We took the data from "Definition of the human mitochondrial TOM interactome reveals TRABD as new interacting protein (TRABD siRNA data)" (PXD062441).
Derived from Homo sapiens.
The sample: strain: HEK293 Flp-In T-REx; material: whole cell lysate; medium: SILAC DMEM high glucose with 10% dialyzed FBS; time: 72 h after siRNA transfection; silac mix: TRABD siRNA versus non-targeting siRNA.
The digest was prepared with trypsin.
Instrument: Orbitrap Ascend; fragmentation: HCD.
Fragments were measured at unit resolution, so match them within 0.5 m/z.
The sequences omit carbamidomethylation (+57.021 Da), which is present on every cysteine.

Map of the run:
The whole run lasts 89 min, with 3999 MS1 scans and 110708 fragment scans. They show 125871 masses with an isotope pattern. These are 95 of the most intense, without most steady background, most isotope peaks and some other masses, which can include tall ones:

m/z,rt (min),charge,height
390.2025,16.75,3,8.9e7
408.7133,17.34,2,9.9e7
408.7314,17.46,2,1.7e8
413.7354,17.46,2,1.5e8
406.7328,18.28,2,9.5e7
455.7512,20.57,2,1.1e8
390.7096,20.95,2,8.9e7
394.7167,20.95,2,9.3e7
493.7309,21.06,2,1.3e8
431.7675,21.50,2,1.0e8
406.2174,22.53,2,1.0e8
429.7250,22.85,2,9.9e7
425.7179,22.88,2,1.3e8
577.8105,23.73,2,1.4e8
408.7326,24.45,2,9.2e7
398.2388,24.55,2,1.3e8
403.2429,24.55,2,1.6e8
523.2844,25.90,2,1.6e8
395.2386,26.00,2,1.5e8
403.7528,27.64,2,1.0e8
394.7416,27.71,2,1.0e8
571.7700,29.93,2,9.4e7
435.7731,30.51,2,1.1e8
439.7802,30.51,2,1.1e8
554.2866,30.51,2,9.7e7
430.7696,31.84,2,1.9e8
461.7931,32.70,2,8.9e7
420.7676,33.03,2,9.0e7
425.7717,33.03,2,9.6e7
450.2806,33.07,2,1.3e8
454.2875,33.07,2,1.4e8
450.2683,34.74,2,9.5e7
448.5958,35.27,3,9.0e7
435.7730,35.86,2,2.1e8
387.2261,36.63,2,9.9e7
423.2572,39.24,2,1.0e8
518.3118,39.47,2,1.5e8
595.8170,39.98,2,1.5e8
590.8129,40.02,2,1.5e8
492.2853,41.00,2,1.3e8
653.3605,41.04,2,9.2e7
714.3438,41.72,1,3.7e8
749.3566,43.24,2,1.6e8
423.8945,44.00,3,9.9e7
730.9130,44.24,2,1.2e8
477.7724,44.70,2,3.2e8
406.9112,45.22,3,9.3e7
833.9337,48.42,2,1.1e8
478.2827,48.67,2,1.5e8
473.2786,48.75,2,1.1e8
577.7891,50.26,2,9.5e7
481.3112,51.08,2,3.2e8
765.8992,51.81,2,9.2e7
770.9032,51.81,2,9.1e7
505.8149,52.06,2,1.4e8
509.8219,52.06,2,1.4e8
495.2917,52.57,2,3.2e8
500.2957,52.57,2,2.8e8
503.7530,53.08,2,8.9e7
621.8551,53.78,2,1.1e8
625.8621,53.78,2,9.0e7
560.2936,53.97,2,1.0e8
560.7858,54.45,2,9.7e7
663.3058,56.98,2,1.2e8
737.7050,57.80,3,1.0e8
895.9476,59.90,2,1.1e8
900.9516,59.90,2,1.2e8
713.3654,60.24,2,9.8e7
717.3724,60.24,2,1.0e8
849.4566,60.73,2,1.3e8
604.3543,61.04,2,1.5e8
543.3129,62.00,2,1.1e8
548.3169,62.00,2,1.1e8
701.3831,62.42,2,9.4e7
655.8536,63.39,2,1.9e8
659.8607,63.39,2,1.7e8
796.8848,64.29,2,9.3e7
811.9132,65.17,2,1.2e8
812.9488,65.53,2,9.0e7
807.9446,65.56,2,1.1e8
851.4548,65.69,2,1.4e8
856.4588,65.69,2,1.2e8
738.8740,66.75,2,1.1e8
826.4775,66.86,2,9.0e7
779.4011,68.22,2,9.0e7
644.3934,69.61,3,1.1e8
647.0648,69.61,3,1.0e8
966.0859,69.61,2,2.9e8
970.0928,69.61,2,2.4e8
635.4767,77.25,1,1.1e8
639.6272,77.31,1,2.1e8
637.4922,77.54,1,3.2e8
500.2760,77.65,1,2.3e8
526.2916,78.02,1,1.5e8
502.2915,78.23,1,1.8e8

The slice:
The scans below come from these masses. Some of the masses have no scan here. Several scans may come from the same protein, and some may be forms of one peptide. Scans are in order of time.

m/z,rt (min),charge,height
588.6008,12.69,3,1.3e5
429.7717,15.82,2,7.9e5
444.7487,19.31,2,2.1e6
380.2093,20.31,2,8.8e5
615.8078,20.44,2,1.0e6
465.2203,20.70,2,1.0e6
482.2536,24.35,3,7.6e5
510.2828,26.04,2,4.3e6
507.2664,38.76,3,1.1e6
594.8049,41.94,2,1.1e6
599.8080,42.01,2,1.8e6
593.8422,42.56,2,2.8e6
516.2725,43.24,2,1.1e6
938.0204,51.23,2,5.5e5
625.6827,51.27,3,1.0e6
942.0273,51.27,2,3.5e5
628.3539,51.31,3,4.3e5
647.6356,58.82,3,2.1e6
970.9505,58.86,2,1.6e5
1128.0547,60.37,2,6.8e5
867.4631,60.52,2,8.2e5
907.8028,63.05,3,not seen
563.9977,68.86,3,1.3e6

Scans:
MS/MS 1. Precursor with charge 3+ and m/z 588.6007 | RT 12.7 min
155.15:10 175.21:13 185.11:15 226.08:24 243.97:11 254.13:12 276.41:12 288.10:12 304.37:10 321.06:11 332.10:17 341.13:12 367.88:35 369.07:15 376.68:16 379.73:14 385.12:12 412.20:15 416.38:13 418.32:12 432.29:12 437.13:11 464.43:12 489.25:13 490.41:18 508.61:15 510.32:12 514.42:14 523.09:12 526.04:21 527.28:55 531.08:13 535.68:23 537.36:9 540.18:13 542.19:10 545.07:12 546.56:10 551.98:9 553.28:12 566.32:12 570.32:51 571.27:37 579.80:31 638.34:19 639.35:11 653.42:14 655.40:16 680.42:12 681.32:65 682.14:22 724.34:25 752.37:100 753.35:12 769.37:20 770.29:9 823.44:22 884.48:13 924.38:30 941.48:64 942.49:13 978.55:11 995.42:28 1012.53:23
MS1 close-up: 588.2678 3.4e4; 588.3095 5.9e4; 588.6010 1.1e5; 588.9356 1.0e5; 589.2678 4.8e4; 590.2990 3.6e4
Annotated peaks: {"155.15": "y_1 +K(+8)", "226.08": "y_2 +A", "527.28": "y_5 +GDE", "655.40": "y_6 +Q", "769.37": "y_7 +N", "884.48": "y_8 +D", "941.48": "y_9 +G", "1012.53": "y_10 +A", "542.19": "y_11++ +A", "553.28": "b_5", "681.32": "b_6 +Q", "752.37": "b_7 +A", "376.68": "b_7++", "823.44": "b_8 +A", "412.20": "b_8++", "995.42": "b_10 +GD", "638.34": "y_6-NH3", "489.25": "b_10-H2O++", "724.34": "a_7", "185.11": "b_2-H2O or b_3++", "341.13": "b_6++ or a_3", "682.14": "b_6 13C", "753.35": "b_7 13C", "770.29": "y_7 13C", "942.49": "y_9 13C"}
ID: DSR(+10)PSQAAGDNQGDEAK(+8)
Estimated confidence: secure
Source protein: Thyroid hormone receptor-associated protein 3 (THRAP3, Q9Y2W1)

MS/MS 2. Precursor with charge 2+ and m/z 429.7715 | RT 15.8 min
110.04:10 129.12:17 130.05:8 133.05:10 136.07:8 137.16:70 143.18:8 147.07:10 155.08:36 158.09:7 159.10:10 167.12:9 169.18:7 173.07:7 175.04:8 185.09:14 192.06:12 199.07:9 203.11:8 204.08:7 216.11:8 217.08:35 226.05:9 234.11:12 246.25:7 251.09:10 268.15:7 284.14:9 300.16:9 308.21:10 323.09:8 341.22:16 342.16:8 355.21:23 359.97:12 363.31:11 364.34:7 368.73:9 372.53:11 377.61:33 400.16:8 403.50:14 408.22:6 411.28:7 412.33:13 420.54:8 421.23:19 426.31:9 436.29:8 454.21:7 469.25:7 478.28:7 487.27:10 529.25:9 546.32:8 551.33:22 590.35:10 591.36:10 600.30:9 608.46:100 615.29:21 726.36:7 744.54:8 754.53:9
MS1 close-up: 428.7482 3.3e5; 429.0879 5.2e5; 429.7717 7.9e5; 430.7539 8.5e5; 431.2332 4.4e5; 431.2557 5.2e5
Annotated peaks: {"155.08": "y_1 +K(+8)", "268.15": "y_2 +I", "355.21": "y_3 +S", "454.21": "y_4 +V", "551.33": "y_5 +P", "608.46": "y_6 +G", "744.54": "y_7 +K(+8)", "251.09": "b_2 +NK(+8)", "308.21": "b_3 +G", "137.16": "y_1-H2O", "436.29": "y_4-H2O", "590.35": "y_6-H2O", "726.36": "y_7-H2O", "234.11": "b_2-NH3", "487.27": "b_5-NH3"}
ID: NK(+8)GPVSIK(+8)
Estimated confidence: secure
Source protein: Splicing factor 3A subunit 1 (SF3A1, Q15459)

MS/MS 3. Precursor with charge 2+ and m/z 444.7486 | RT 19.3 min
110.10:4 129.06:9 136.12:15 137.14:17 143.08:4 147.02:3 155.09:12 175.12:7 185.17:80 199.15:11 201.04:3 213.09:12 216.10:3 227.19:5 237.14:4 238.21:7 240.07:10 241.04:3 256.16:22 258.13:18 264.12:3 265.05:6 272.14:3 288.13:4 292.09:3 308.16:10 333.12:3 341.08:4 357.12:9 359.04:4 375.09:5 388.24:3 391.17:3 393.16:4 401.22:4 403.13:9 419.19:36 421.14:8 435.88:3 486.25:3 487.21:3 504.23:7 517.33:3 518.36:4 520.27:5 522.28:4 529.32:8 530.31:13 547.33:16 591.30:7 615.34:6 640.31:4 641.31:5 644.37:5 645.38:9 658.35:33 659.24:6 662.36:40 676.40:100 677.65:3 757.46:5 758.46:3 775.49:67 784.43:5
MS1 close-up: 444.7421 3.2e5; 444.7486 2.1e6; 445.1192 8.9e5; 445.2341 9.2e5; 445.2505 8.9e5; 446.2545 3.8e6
Annotated peaks: {"155.09": "y_1 +K(+8)", "256.16": "y_2 +T", "419.19": "y_3 +Y", "547.33": "y_4 +Q", "676.40": "y_5 +E", "775.49": "y_6 +V", "388.24": "y_6++", "213.09": "b_2 +LV", "137.14": "y_1-H2O", "238.21": "y_2-H2O", "401.22": "y_3-H2O", "529.32": "y_4-H2O", "530.31": "y_4-NH3", "757.46": "y_6-H2O", "615.34": "b_5-H2O", "185.17": "a_2", "136.12": "immonium Y"}
ID: LVEQYTK(+8)
Estimated confidence: secure
Source protein: Splicing factor 3A subunit 1 (SF3A1, Q15459)

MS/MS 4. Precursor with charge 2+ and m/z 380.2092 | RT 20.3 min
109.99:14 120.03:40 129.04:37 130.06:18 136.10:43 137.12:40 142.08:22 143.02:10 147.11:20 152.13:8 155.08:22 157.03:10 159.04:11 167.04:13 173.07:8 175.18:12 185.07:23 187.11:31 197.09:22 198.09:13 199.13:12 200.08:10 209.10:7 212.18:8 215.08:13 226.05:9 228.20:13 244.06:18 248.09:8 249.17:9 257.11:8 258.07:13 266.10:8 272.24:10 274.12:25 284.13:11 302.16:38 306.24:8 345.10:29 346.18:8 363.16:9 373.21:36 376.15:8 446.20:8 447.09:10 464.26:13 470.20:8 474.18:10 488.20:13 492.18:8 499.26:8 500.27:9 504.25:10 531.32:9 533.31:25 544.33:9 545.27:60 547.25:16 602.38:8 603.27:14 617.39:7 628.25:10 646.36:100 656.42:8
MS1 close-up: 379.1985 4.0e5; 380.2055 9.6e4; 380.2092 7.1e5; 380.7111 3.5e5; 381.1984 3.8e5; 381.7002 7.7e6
Annotated peaks: {"155.08": "y_1 +K(+8)", "302.16": "y_2 +F", "373.21": "y_3 +A", "488.20": "y_4 +D", "545.27": "y_5 +G", "646.36": "y_6 +T", "215.08": "b_2 +IT", "272.24": "b_3 +G", "284.13": "y_2-H2O", "470.20": "y_4-H2O", "628.25": "y_6-H2O", "197.09": "b_2-H2O", "187.11": "a_2", "244.06": "a_3", "120.03": "immonium F"}
ID: ITGDAFK(+8)
Estimated confidence: secure
Source protein: Far upstream element-binding protein 3 (FUBP3, Q96I24)

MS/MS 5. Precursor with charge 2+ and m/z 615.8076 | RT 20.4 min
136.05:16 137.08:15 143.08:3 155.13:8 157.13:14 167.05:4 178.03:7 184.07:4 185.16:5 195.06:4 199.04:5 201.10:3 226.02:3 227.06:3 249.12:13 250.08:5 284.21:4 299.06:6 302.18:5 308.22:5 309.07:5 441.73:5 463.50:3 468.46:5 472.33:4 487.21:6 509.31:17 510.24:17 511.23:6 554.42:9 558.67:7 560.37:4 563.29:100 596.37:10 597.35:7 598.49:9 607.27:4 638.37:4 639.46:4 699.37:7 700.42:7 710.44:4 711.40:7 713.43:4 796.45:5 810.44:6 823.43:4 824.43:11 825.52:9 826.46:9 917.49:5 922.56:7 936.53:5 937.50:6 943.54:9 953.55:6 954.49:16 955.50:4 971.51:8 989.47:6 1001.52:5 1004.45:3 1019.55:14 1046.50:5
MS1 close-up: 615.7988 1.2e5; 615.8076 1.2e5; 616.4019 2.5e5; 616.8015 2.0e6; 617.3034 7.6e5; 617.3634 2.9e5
Annotated peaks: {"185.16": "y_1 +R(+10)", "509.31": "y_4 +PNL", "711.40": "y_6 +SD", "922.56": "y_8 +PN", "1019.55": "y_9 +P", "510.24": "y_9++", "1046.50": "b_10", "167.05": "y_1-H2O", "1001.52": "y_9-H2O", "195.06": "b_2-NH3", "184.07": "a_2"}
ID: NPPPNSDPNLR(+10)
Estimated confidence: secure
Source protein: Far upstream element-binding protein 3 (FUBP3, Q96I24)

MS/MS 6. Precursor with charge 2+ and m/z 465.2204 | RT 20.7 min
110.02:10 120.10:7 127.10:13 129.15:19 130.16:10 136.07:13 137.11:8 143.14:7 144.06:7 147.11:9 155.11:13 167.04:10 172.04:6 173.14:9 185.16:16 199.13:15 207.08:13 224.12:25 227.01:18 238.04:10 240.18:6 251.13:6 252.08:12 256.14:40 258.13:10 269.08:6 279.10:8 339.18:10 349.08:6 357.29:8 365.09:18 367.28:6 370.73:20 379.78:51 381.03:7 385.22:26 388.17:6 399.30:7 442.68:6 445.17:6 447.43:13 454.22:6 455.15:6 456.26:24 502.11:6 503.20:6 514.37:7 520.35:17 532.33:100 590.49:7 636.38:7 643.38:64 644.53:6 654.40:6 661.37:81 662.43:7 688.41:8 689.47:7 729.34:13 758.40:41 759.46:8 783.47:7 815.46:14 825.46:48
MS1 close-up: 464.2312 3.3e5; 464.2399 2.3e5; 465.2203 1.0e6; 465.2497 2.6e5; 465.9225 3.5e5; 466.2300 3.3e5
Annotated peaks: {"185.16": "y_1 +R(+10)", "256.14": "y_2 +A", "385.22": "y_3 +E", "532.33": "y_4 +F", "661.37": "y_5 +E", "758.40": "y_6 +P", "379.78": "y_6++", "815.46": "y_7 +G", "172.04": "b_2 +NG", "269.08": "b_3 +P", "367.28": "y_3-H2O", "514.37": "y_4-H2O", "155.11": "b_2-NH3", "251.13": "b_3-H2O", "252.08": "b_3-NH3", "456.26": "precursor-H2O++", "120.10": "immonium F", "662.43": "y_5 13C", "759.46": "y_6 13C"}
ID: NGPEFEAR(+10)
Estimated confidence: secure
Source protein: Splicing factor 3A subunit 1 (SF3A1, Q15459)

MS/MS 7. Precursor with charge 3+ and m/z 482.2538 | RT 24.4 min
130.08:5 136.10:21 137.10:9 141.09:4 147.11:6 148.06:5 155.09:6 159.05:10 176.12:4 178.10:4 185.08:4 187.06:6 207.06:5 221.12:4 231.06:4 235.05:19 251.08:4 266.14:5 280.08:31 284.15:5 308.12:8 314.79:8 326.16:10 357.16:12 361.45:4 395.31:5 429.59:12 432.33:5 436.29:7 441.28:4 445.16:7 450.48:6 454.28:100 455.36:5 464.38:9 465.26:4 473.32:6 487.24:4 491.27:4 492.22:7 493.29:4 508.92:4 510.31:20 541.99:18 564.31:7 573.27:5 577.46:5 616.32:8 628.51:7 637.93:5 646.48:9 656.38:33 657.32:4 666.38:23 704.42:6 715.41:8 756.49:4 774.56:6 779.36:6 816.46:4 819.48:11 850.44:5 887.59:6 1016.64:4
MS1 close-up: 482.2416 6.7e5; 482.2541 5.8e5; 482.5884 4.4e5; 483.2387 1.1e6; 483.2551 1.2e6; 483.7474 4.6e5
Annotated peaks: {"155.09": "y_1 +K(+8)", "284.15": "y_2 +E", "510.31": "y_4 +PE", "646.48": "y_5 +K(+8)", "774.56": "y_6 +Q", "887.59": "y_7 +I", "1016.64": "y_8 +E", "508.92": "y_8++", "637.93": "y_10++ +EE", "666.38": "y_11++ +G", "280.08": "b_5++", "395.31": "y_3-H2O", "628.51": "y_5-H2O"}
ID: IGEEEIQK(+8)PEEK(+8)
Estimated confidence: secure
Source protein: Splicing factor 3A subunit 1 (SF3A1, Q15459)

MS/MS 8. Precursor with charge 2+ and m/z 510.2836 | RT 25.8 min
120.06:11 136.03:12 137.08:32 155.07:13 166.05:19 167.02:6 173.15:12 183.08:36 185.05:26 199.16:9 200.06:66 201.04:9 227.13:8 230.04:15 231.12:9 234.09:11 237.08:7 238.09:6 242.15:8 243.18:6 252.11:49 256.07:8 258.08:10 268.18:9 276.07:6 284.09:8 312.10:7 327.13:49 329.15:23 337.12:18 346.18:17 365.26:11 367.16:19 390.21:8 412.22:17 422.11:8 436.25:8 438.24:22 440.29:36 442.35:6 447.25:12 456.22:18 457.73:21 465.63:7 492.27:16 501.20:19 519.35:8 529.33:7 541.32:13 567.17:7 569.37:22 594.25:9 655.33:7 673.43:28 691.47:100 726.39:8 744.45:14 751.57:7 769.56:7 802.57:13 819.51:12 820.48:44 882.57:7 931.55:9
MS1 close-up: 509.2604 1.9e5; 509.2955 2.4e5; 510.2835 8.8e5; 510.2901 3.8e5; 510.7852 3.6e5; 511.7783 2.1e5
Annotated peaks: {"155.07": "y_1 +K(+8)", "252.11": "y_2 +P", "365.26": "y_3 +I", "436.25": "y_4 +A", "594.25": "y_6 +SA", "691.47": "y_7 +P", "346.18": "y_7++", "820.48": "y_8 +E", "200.06": "b_2 +AQ", "329.15": "b_3 +E", "655.33": "b_7", "137.08": "y_1-H2O", "234.09": "y_2-H2O", "673.43": "y_7-H2O", "931.55": "y_9-NH3", "183.08": "b_2-NH3", "312.10": "b_3-NH3", "567.17": "b_6-NH3", "501.20": "precursor-H2O++"}
ID: AQEPSAAIPK(+8)
Estimated confidence: secure
Source protein: Splicing factor 3A subunit 1 (SF3A1, Q15459)

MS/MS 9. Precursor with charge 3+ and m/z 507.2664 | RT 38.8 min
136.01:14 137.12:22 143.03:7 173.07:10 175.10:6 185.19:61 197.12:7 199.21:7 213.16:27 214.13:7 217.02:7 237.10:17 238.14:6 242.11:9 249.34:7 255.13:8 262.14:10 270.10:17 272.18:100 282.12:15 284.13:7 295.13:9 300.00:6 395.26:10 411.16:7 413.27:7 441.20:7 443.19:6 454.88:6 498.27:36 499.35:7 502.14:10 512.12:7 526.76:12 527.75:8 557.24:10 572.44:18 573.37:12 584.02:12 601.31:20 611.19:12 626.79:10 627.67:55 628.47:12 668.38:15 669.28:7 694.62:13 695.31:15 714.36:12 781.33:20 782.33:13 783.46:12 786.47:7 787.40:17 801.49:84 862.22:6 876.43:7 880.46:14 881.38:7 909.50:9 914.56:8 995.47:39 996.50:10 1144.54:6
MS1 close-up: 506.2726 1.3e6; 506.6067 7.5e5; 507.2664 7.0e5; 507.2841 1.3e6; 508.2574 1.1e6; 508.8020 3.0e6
Annotated peaks: {"185.19": "y_1 +R(+10)", "411.16": "y_3 +PE", "498.27": "y_4 +S", "995.47": "y_9", "242.11": "b_2 +IQ", "909.50": "b_8", "880.46": "y_8-H2O", "668.38": "y_6 or b_12++", "499.35": "y_4 13C", "996.50": "y_9 13C"}
ID: IQFK(+8)PDDGISPER(+10)
Estimated confidence: secure
Source protein: Far upstream element-binding protein 3 (FUBP3, Q96I24)

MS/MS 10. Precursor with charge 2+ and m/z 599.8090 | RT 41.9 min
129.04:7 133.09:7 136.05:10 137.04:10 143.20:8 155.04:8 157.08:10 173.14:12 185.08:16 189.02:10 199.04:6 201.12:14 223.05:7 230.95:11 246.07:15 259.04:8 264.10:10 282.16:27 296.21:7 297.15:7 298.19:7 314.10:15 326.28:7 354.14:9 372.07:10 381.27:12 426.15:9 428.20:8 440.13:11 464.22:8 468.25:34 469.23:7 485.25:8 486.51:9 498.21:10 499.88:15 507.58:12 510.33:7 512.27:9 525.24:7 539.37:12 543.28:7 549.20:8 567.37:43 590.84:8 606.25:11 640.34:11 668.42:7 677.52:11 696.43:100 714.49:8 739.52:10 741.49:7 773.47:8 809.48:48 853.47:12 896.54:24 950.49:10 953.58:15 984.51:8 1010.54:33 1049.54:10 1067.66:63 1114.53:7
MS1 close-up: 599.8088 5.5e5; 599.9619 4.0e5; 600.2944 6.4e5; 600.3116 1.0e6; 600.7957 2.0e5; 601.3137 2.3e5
Annotated peaks: {"185.08": "y_1 +R(+10)", "282.16": "y_2 +P", "381.27": "y_3 +V", "468.25": "y_4 +S", "567.37": "y_5 +V", "696.43": "y_6 +E", "809.48": "y_7 +I", "896.54": "y_8 +S", "953.58": "y_9 +G", "1010.54": "y_10 +G", "1067.66": "y_11 +G", "189.02": "b_2 +MG", "246.07": "b_3 +G", "264.10": "y_2-H2O", "1049.54": "y_11-H2O", "372.07": "b_5-H2O", "485.25": "b_6-H2O", "590.84": "precursor-H2O++", "469.23": "y_4 13C"}
ID: MGGGSIEVSVPR(+10)
Estimated confidence: secure
Source protein: Far upstream element-binding protein 3 (FUBP3, Q96I24)

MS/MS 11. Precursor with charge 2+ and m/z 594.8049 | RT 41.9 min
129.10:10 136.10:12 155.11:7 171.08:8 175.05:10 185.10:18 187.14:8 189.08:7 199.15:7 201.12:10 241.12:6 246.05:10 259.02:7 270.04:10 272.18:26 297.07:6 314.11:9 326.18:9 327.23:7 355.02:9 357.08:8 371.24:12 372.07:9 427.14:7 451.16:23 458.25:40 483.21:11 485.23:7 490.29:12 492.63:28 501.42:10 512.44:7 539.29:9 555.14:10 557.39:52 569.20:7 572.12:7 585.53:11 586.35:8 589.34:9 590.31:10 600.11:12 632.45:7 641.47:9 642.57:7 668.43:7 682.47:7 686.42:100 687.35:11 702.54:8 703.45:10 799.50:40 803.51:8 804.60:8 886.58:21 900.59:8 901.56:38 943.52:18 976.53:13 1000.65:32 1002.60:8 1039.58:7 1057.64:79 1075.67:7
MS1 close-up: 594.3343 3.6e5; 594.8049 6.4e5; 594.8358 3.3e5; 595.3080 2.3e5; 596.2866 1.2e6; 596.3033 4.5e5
Compared with scan 10, the neutral mass is about 10.01 Da lighter. The peaks in common include scan 10's b_2 and b_3. Moved by the same mass: that scan's y_1 to 175.05, y_2 to 272.18, y_3 to 371.24, y_4 to 458.25, y_5 to 557.39.
Annotated peaks: {"175.05": "y_1 +R", "272.18": "y_2 +P", "371.24": "y_3 +V", "458.25": "y_4 +S", "557.39": "y_5 +V", "686.42": "y_6 +E", "799.50": "y_7 +I", "886.58": "y_8 +S", "943.52": "y_9 +G", "1000.65": "y_10 +G", "1057.64": "y_11 +G", "189.08": "b_2 +MG", "246.05": "b_3 +G", "632.45": "b_7", "539.29": "y_5-H2O", "668.43": "y_6-H2O", "1039.58": "y_11-H2O", "171.08": "b_2-H2O", "485.23": "b_6-H2O", "687.35": "y_6 13C"}
ID: MGGGSIEVSVPR
Estimated confidence: secure
Source protein: Far upstream element-binding protein 3 (FUBP3, Q96I24)

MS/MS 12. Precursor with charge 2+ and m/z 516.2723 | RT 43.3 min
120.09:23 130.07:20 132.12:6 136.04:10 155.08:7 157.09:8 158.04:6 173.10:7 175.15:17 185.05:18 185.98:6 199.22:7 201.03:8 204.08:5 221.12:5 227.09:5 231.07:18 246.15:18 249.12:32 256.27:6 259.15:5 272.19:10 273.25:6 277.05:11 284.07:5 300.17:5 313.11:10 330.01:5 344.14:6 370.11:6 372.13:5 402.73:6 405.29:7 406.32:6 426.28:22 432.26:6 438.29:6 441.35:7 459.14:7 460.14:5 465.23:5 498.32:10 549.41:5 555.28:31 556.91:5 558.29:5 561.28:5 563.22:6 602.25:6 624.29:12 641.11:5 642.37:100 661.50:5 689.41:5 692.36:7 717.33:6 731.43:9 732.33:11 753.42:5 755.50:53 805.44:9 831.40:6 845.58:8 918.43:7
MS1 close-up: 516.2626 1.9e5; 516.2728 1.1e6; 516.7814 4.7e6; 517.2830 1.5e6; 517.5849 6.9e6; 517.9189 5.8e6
Annotated peaks: {"185.05": "y_1 +R(+10)", "313.11": "y_2 +Q", "426.28": "y_3 +L", "555.28": "y_4 +E", "642.37": "y_5 +S", "755.50": "y_6 +L", "277.05": "b_2 +EF", "624.29": "y_5-H2O", "259.15": "b_2-H2O", "372.13": "b_3-H2O", "459.14": "b_4-H2O", "249.12": "a_2", "120.09": "immonium F"}
ID: EFLSELQR(+10)
Estimated confidence: secure
Source protein: Septin-8 (SEPTIN8, Q92599)

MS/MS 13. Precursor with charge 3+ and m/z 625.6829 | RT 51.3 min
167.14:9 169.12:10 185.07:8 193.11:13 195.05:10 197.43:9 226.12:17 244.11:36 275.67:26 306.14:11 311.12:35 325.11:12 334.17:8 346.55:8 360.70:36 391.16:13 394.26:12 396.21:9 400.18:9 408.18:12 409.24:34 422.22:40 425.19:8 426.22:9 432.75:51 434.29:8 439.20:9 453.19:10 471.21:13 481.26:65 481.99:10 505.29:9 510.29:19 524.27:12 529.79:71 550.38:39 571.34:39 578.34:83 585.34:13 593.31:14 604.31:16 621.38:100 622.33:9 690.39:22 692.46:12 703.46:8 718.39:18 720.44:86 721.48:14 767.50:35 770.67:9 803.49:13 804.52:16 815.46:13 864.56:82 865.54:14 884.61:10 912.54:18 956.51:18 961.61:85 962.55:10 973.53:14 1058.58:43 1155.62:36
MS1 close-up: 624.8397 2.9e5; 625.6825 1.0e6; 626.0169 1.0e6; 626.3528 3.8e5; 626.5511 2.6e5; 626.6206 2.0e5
Annotated peaks: {"244.11": "y_2 +PK", "571.34": "y_5 +PTE", "767.50": "y_7 +PV", "864.56": "y_8 +P", "432.75": "y_8++", "961.61": "y_9 +P", "481.26": "y_9++", "1058.58": "y_10 +P", "529.79": "y_10++", "1155.62": "y_11 +P", "578.34": "y_11++", "169.12": "b_2 +PA", "226.12": "b_3 +G", "422.22": "b_5 +PV", "550.38": "b_6 +Q", "621.38": "b_7 +A", "720.44": "b_8 +V", "409.24": "b_9++ +P", "718.39": "y_14-H2O++", "604.31": "b_7-NH3", "703.46": "b_8-NH3", "394.26": "a_5", "692.46": "a_8 or b_15-H2O++", "622.33": "b_7 13C", "721.48": "b_8 13C", "865.54": "y_8 13C", "962.55": "y_9 13C"}
ID: PAGPVQAVPPPPPVPTEPK
Estimated confidence: secure
Source protein: Splicing factor 3A subunit 1 (SF3A1, Q15459)

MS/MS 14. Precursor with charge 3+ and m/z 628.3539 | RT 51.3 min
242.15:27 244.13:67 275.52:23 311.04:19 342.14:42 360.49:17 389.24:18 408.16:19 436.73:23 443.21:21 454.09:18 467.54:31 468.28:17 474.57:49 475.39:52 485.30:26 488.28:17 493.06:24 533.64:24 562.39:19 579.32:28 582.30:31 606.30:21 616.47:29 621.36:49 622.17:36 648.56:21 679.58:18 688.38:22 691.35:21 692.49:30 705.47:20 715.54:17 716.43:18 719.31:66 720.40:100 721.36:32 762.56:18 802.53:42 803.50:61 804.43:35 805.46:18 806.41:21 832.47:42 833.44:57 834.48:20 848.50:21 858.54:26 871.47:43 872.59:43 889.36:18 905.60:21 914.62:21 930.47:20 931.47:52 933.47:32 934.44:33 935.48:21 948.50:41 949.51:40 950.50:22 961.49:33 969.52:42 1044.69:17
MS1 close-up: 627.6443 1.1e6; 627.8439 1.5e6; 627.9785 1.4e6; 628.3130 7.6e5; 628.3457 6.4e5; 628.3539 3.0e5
Compared with scan 13, this peptide measures about 8.01 Da heavier. Shared peaks include scan 13's b_7 and b_8. Moved by the same mass, divided by the ion's charge: that scan's y_5 to 579.32, y_8++ to 436.73, y_9 to 969.52, y_9++ to 485.30, y_11++ to 582.30.
Annotated peaks: {"579.32": "y_5", "436.73": "y_8++ +PPV", "969.52": "y_9 +P", "485.30": "y_9++", "582.30": "y_11++ +PP", "621.36": "b_7", "720.40": "b_8 +V", "914.62": "b_10 +PP", "562.39": "y_5-NH3", "692.49": "b_15-H2O++ or a_8", "721.36": "b_8 13C"}
ID: PAGPVQAVPPPPPVPTEPK(+8)
Estimated confidence: probable
Source protein: Splicing factor 3A subunit 1 (SF3A1, Q15459)

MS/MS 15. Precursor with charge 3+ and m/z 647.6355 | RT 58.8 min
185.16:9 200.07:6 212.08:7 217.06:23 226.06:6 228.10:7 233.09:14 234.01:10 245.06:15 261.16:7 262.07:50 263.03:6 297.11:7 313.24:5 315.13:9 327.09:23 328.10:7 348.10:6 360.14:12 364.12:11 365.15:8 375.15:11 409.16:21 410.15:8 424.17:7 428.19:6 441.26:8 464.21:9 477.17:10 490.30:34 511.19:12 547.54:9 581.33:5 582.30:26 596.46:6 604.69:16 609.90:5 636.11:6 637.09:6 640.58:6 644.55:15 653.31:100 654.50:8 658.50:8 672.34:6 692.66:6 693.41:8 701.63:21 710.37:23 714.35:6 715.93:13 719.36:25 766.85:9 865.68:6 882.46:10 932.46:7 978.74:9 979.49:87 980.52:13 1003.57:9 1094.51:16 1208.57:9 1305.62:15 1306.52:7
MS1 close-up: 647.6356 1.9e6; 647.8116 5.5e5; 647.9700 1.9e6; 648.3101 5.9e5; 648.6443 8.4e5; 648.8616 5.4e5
Annotated peaks: {"185.16": "y_1 +R(+10)", "348.10": "y_2 +Y", "511.19": "y_3 +Y", "582.30": "y_4 +A", "719.36": "y_5 +H", "882.46": "y_6 +Y", "979.49": "y_7 +P", "490.30": "y_7++", "1094.51": "y_8 +D", "1208.57": "y_9 +N", "604.69": "y_9++", "1305.62": "y_10 +P", "653.31": "y_10++", "710.37": "y_11++ +N", "766.85": "y_12++ +L", "262.07": "b_2 +FN", "409.16": "b_3 +F", "424.17": "b_7++", "715.93": "b_12++", "644.55": "y_10-H2O++", "245.06": "b_2-NH3", "410.15": "b_3 13C", "980.52": "y_7 13C", "1306.52": "y_10 13C"}
ID: FNFLNPNDPYHAYYR(+10)
Estimated confidence: secure
Source protein: Splicing factor 3A subunit 1 (SF3A1, Q15459)

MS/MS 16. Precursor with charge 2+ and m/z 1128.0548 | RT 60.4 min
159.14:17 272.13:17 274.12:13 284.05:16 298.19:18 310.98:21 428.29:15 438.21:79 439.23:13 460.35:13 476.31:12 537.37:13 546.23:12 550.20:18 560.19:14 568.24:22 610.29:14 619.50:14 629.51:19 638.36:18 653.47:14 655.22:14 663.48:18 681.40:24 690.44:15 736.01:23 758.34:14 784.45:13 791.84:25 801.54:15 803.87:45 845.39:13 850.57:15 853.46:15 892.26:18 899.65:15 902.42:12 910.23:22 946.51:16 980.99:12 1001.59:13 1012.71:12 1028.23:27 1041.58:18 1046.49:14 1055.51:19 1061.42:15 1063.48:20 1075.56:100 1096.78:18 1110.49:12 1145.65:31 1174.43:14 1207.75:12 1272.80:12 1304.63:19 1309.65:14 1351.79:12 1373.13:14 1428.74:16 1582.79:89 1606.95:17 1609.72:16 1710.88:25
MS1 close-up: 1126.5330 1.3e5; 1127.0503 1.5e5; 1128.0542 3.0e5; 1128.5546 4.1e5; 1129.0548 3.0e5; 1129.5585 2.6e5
Annotated peaks: {"438.21": "y_4", "537.37": "y_5 +V", "638.36": "y_6 +T", "801.54": "y_7 +Y", "902.42": "y_8 +T", "1272.80": "y_11 +QEI", "1428.74": "y_13 +GV", "1582.79": "y_15 +PG", "791.84": "y_15++", "1710.88": "y_17 +GA", "784.45": "y_7-NH3", "428.29": "b_4-H2O", "655.22": "b_7-H2O", "159.14": "immonium W", "439.23": "y_4 13C"}
ID: GDWSVGAPGGVQEITYTVPADK(+8)
Estimated confidence: probable
Source protein: Far upstream element-binding protein 3 (FUBP3, Q96I24)

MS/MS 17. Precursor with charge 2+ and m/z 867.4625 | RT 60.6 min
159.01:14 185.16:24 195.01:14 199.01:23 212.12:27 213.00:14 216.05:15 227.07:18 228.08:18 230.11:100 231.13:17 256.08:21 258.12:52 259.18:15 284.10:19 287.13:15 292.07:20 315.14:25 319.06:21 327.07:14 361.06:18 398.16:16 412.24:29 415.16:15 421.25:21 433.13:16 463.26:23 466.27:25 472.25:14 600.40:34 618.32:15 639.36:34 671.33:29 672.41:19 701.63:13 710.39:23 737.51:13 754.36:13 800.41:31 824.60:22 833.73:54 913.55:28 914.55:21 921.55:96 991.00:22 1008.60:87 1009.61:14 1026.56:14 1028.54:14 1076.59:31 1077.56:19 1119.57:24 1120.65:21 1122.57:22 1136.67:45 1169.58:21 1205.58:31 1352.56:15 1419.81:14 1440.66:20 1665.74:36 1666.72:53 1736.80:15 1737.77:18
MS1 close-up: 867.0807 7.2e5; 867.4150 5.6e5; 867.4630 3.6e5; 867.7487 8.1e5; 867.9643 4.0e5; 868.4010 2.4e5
Annotated peaks: {"185.16": "y_1 +R(+10)", "466.27": "y_4 +PAL", "737.51": "y_7 +GTL", "824.60": "y_8 +S", "921.55": "y_9 +P", "1008.60": "y_10 +S", "1136.67": "y_11 +Q", "1419.81": "y_13 +PW", "710.39": "y_13++", "315.14": "b_3 +ISN", "412.24": "b_4 +P", "1119.57": "y_11-NH3", "287.13": "a_3", "1026.56": "a_10", "159.01": "immonium W", "1009.61": "y_10 13C", "1120.65": "y_11-NH3 13C"}
ID: ISNPWQSPSGTLPALR(+10)
Estimated confidence: secure
Source protein: Metaxin-1 (MTX1, Q13505)

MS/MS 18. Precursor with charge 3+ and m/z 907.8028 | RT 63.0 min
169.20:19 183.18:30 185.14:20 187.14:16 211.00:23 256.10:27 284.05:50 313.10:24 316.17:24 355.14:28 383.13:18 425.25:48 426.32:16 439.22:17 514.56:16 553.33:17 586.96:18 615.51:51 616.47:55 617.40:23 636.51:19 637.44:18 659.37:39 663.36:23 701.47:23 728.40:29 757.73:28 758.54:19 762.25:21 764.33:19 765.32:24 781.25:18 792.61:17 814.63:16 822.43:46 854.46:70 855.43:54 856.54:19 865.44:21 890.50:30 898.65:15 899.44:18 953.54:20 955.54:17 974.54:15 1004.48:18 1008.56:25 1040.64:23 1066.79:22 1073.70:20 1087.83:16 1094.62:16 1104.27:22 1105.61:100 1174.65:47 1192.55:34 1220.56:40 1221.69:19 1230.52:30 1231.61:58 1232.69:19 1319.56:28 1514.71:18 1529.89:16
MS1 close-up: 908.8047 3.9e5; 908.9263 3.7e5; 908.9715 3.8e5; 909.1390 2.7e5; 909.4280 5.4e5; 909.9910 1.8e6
Annotated peaks: {"439.22": "y_4", "659.37": "y_6 +GY", "822.43": "y_7 +Y", "1008.56": "y_9 +SV", "1105.61": "y_10 +P", "553.33": "y_10++", "1220.56": "y_11 +D", "1319.56": "y_12 +V", "1529.89": "y_14 +PL", "316.17": "b_3 +IDS", "663.36": "b_6 +IPH", "890.50": "b_8 +LN", "1004.48": "b_9 +N", "1192.55": "b_11 +ST", "1174.65": "b_11-H2O", "636.51": "b_12-H2O++", "765.32": "y_14++ or y_21+++", "1221.69": "y_11 13C"}
ID: IDSIPHLNNSTPLVDPSVYGYGVQK(+8)
Estimated confidence: secure
Source protein: Far upstream element-binding protein 3 (FUBP3, Q96I24)

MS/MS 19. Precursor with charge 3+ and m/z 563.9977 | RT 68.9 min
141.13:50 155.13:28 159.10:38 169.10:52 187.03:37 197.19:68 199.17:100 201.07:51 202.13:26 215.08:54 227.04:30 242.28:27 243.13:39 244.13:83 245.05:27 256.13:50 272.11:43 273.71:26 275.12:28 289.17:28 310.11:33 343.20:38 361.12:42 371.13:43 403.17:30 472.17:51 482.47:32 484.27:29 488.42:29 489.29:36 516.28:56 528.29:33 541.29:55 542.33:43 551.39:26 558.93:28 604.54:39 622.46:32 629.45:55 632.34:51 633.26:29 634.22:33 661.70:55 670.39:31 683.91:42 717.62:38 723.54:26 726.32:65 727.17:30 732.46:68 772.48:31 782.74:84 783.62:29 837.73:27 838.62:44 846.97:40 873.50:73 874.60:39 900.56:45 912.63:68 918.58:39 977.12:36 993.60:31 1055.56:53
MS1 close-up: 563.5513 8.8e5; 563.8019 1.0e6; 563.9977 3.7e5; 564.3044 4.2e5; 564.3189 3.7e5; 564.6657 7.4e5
Annotated peaks: {"155.13": "y_1 +K(+8)", "256.13": "y_2 +T", "371.13": "y_3 +D", "484.27": "y_4 +I", "670.39": "y_5 +W", "918.58": "y_7 +TF", "1055.56": "y_8 +H", "528.29": "y_8++", "634.22": "y_10++ +LV", "683.91": "y_11++ +V", "732.46": "y_12++ +P", "227.04": "b_2 +LL", "772.48": "b_7", "873.50": "b_8 +T", "723.54": "y_12-H2O++", "199.17": "a_2", "159.10": "immonium W", "874.60": "b_8 13C"}
ID: LLPVLVHTFWIDTK(+8)
Estimated confidence: secure
Source protein: Metaxin-1 (MTX1, Q13505)

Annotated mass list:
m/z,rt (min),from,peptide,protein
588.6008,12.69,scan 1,DSR(+10)PSQAAGDNQGDEAK(+8),THRAP3
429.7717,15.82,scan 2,NK(+8)GPVSIK(+8),SF3A1
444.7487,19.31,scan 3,LVEQYTK(+8),SF3A1
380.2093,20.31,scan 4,ITGDAFK(+8),FUBP3
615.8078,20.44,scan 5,NPPPNSDPNLR(+10),FUBP3
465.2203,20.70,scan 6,NGPEFEAR(+10),SF3A1
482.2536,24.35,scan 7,IGEEEIQK(+8)PEEK(+8),SF3A1
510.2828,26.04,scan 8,AQEPSAAIPK(+8),SF3A1
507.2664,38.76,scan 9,IQFK(+8)PDDGISPER(+10),FUBP3
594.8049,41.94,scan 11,MGGGSIEVSVPR,FUBP3
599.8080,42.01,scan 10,MGGGSIEVSVPR(+10),FUBP3
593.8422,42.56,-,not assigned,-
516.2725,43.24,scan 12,EFLSELQR(+10),SEPTIN8
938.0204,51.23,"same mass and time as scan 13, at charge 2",PAGPVQAVPPPPPVPTEPK,SF3A1
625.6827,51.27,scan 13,PAGPVQAVPPPPPVPTEPK,SF3A1
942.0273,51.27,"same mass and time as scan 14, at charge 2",PAGPVQAVPPPPPVPTEPK(+8),SF3A1
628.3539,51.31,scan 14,PAGPVQAVPPPPPVPTEPK(+8),SF3A1
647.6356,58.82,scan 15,FNFLNPNDPYHAYYR(+10),SF3A1
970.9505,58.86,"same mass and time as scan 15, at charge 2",FNFLNPNDPYHAYYR(+10),SF3A1
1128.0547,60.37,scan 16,GDWSVGAPGGVQEITYTVPADK(+8),FUBP3
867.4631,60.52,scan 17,ISNPWQSPSGTLPALR(+10),MTX1
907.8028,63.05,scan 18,IDSIPHLNNSTPLVDPSVYGYGVQK(+8),FUBP3
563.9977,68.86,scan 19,LLPVLVHTFWIDTK(+8),MTX1

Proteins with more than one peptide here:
- Scans 2, 3, 6, 7, 8, 13, 14 and 15: 7 peptides of Splicing factor 3A subunit 1 (SF3A1, Q15459). These scans cover residues 2-20, 63-70, 81-95, 106-115, 211-217, 488-499 and 701-708 of its 793 residues.
- Scans 4, 5, 9, 10, 11, 16 and 18: 6 peptides of Far upstream element-binding protein 3 (FUBP3, Q96I24). These scans cover residues 33-57, 214-220, 251-262, 287-299, 344-365 and 393-403 of its 572 residues.
- Scans 17 and 19: 2 peptides of Metaxin-1 (MTX1, Q13505). These scans cover residues 191-206 and 253-266 of its 466 residues.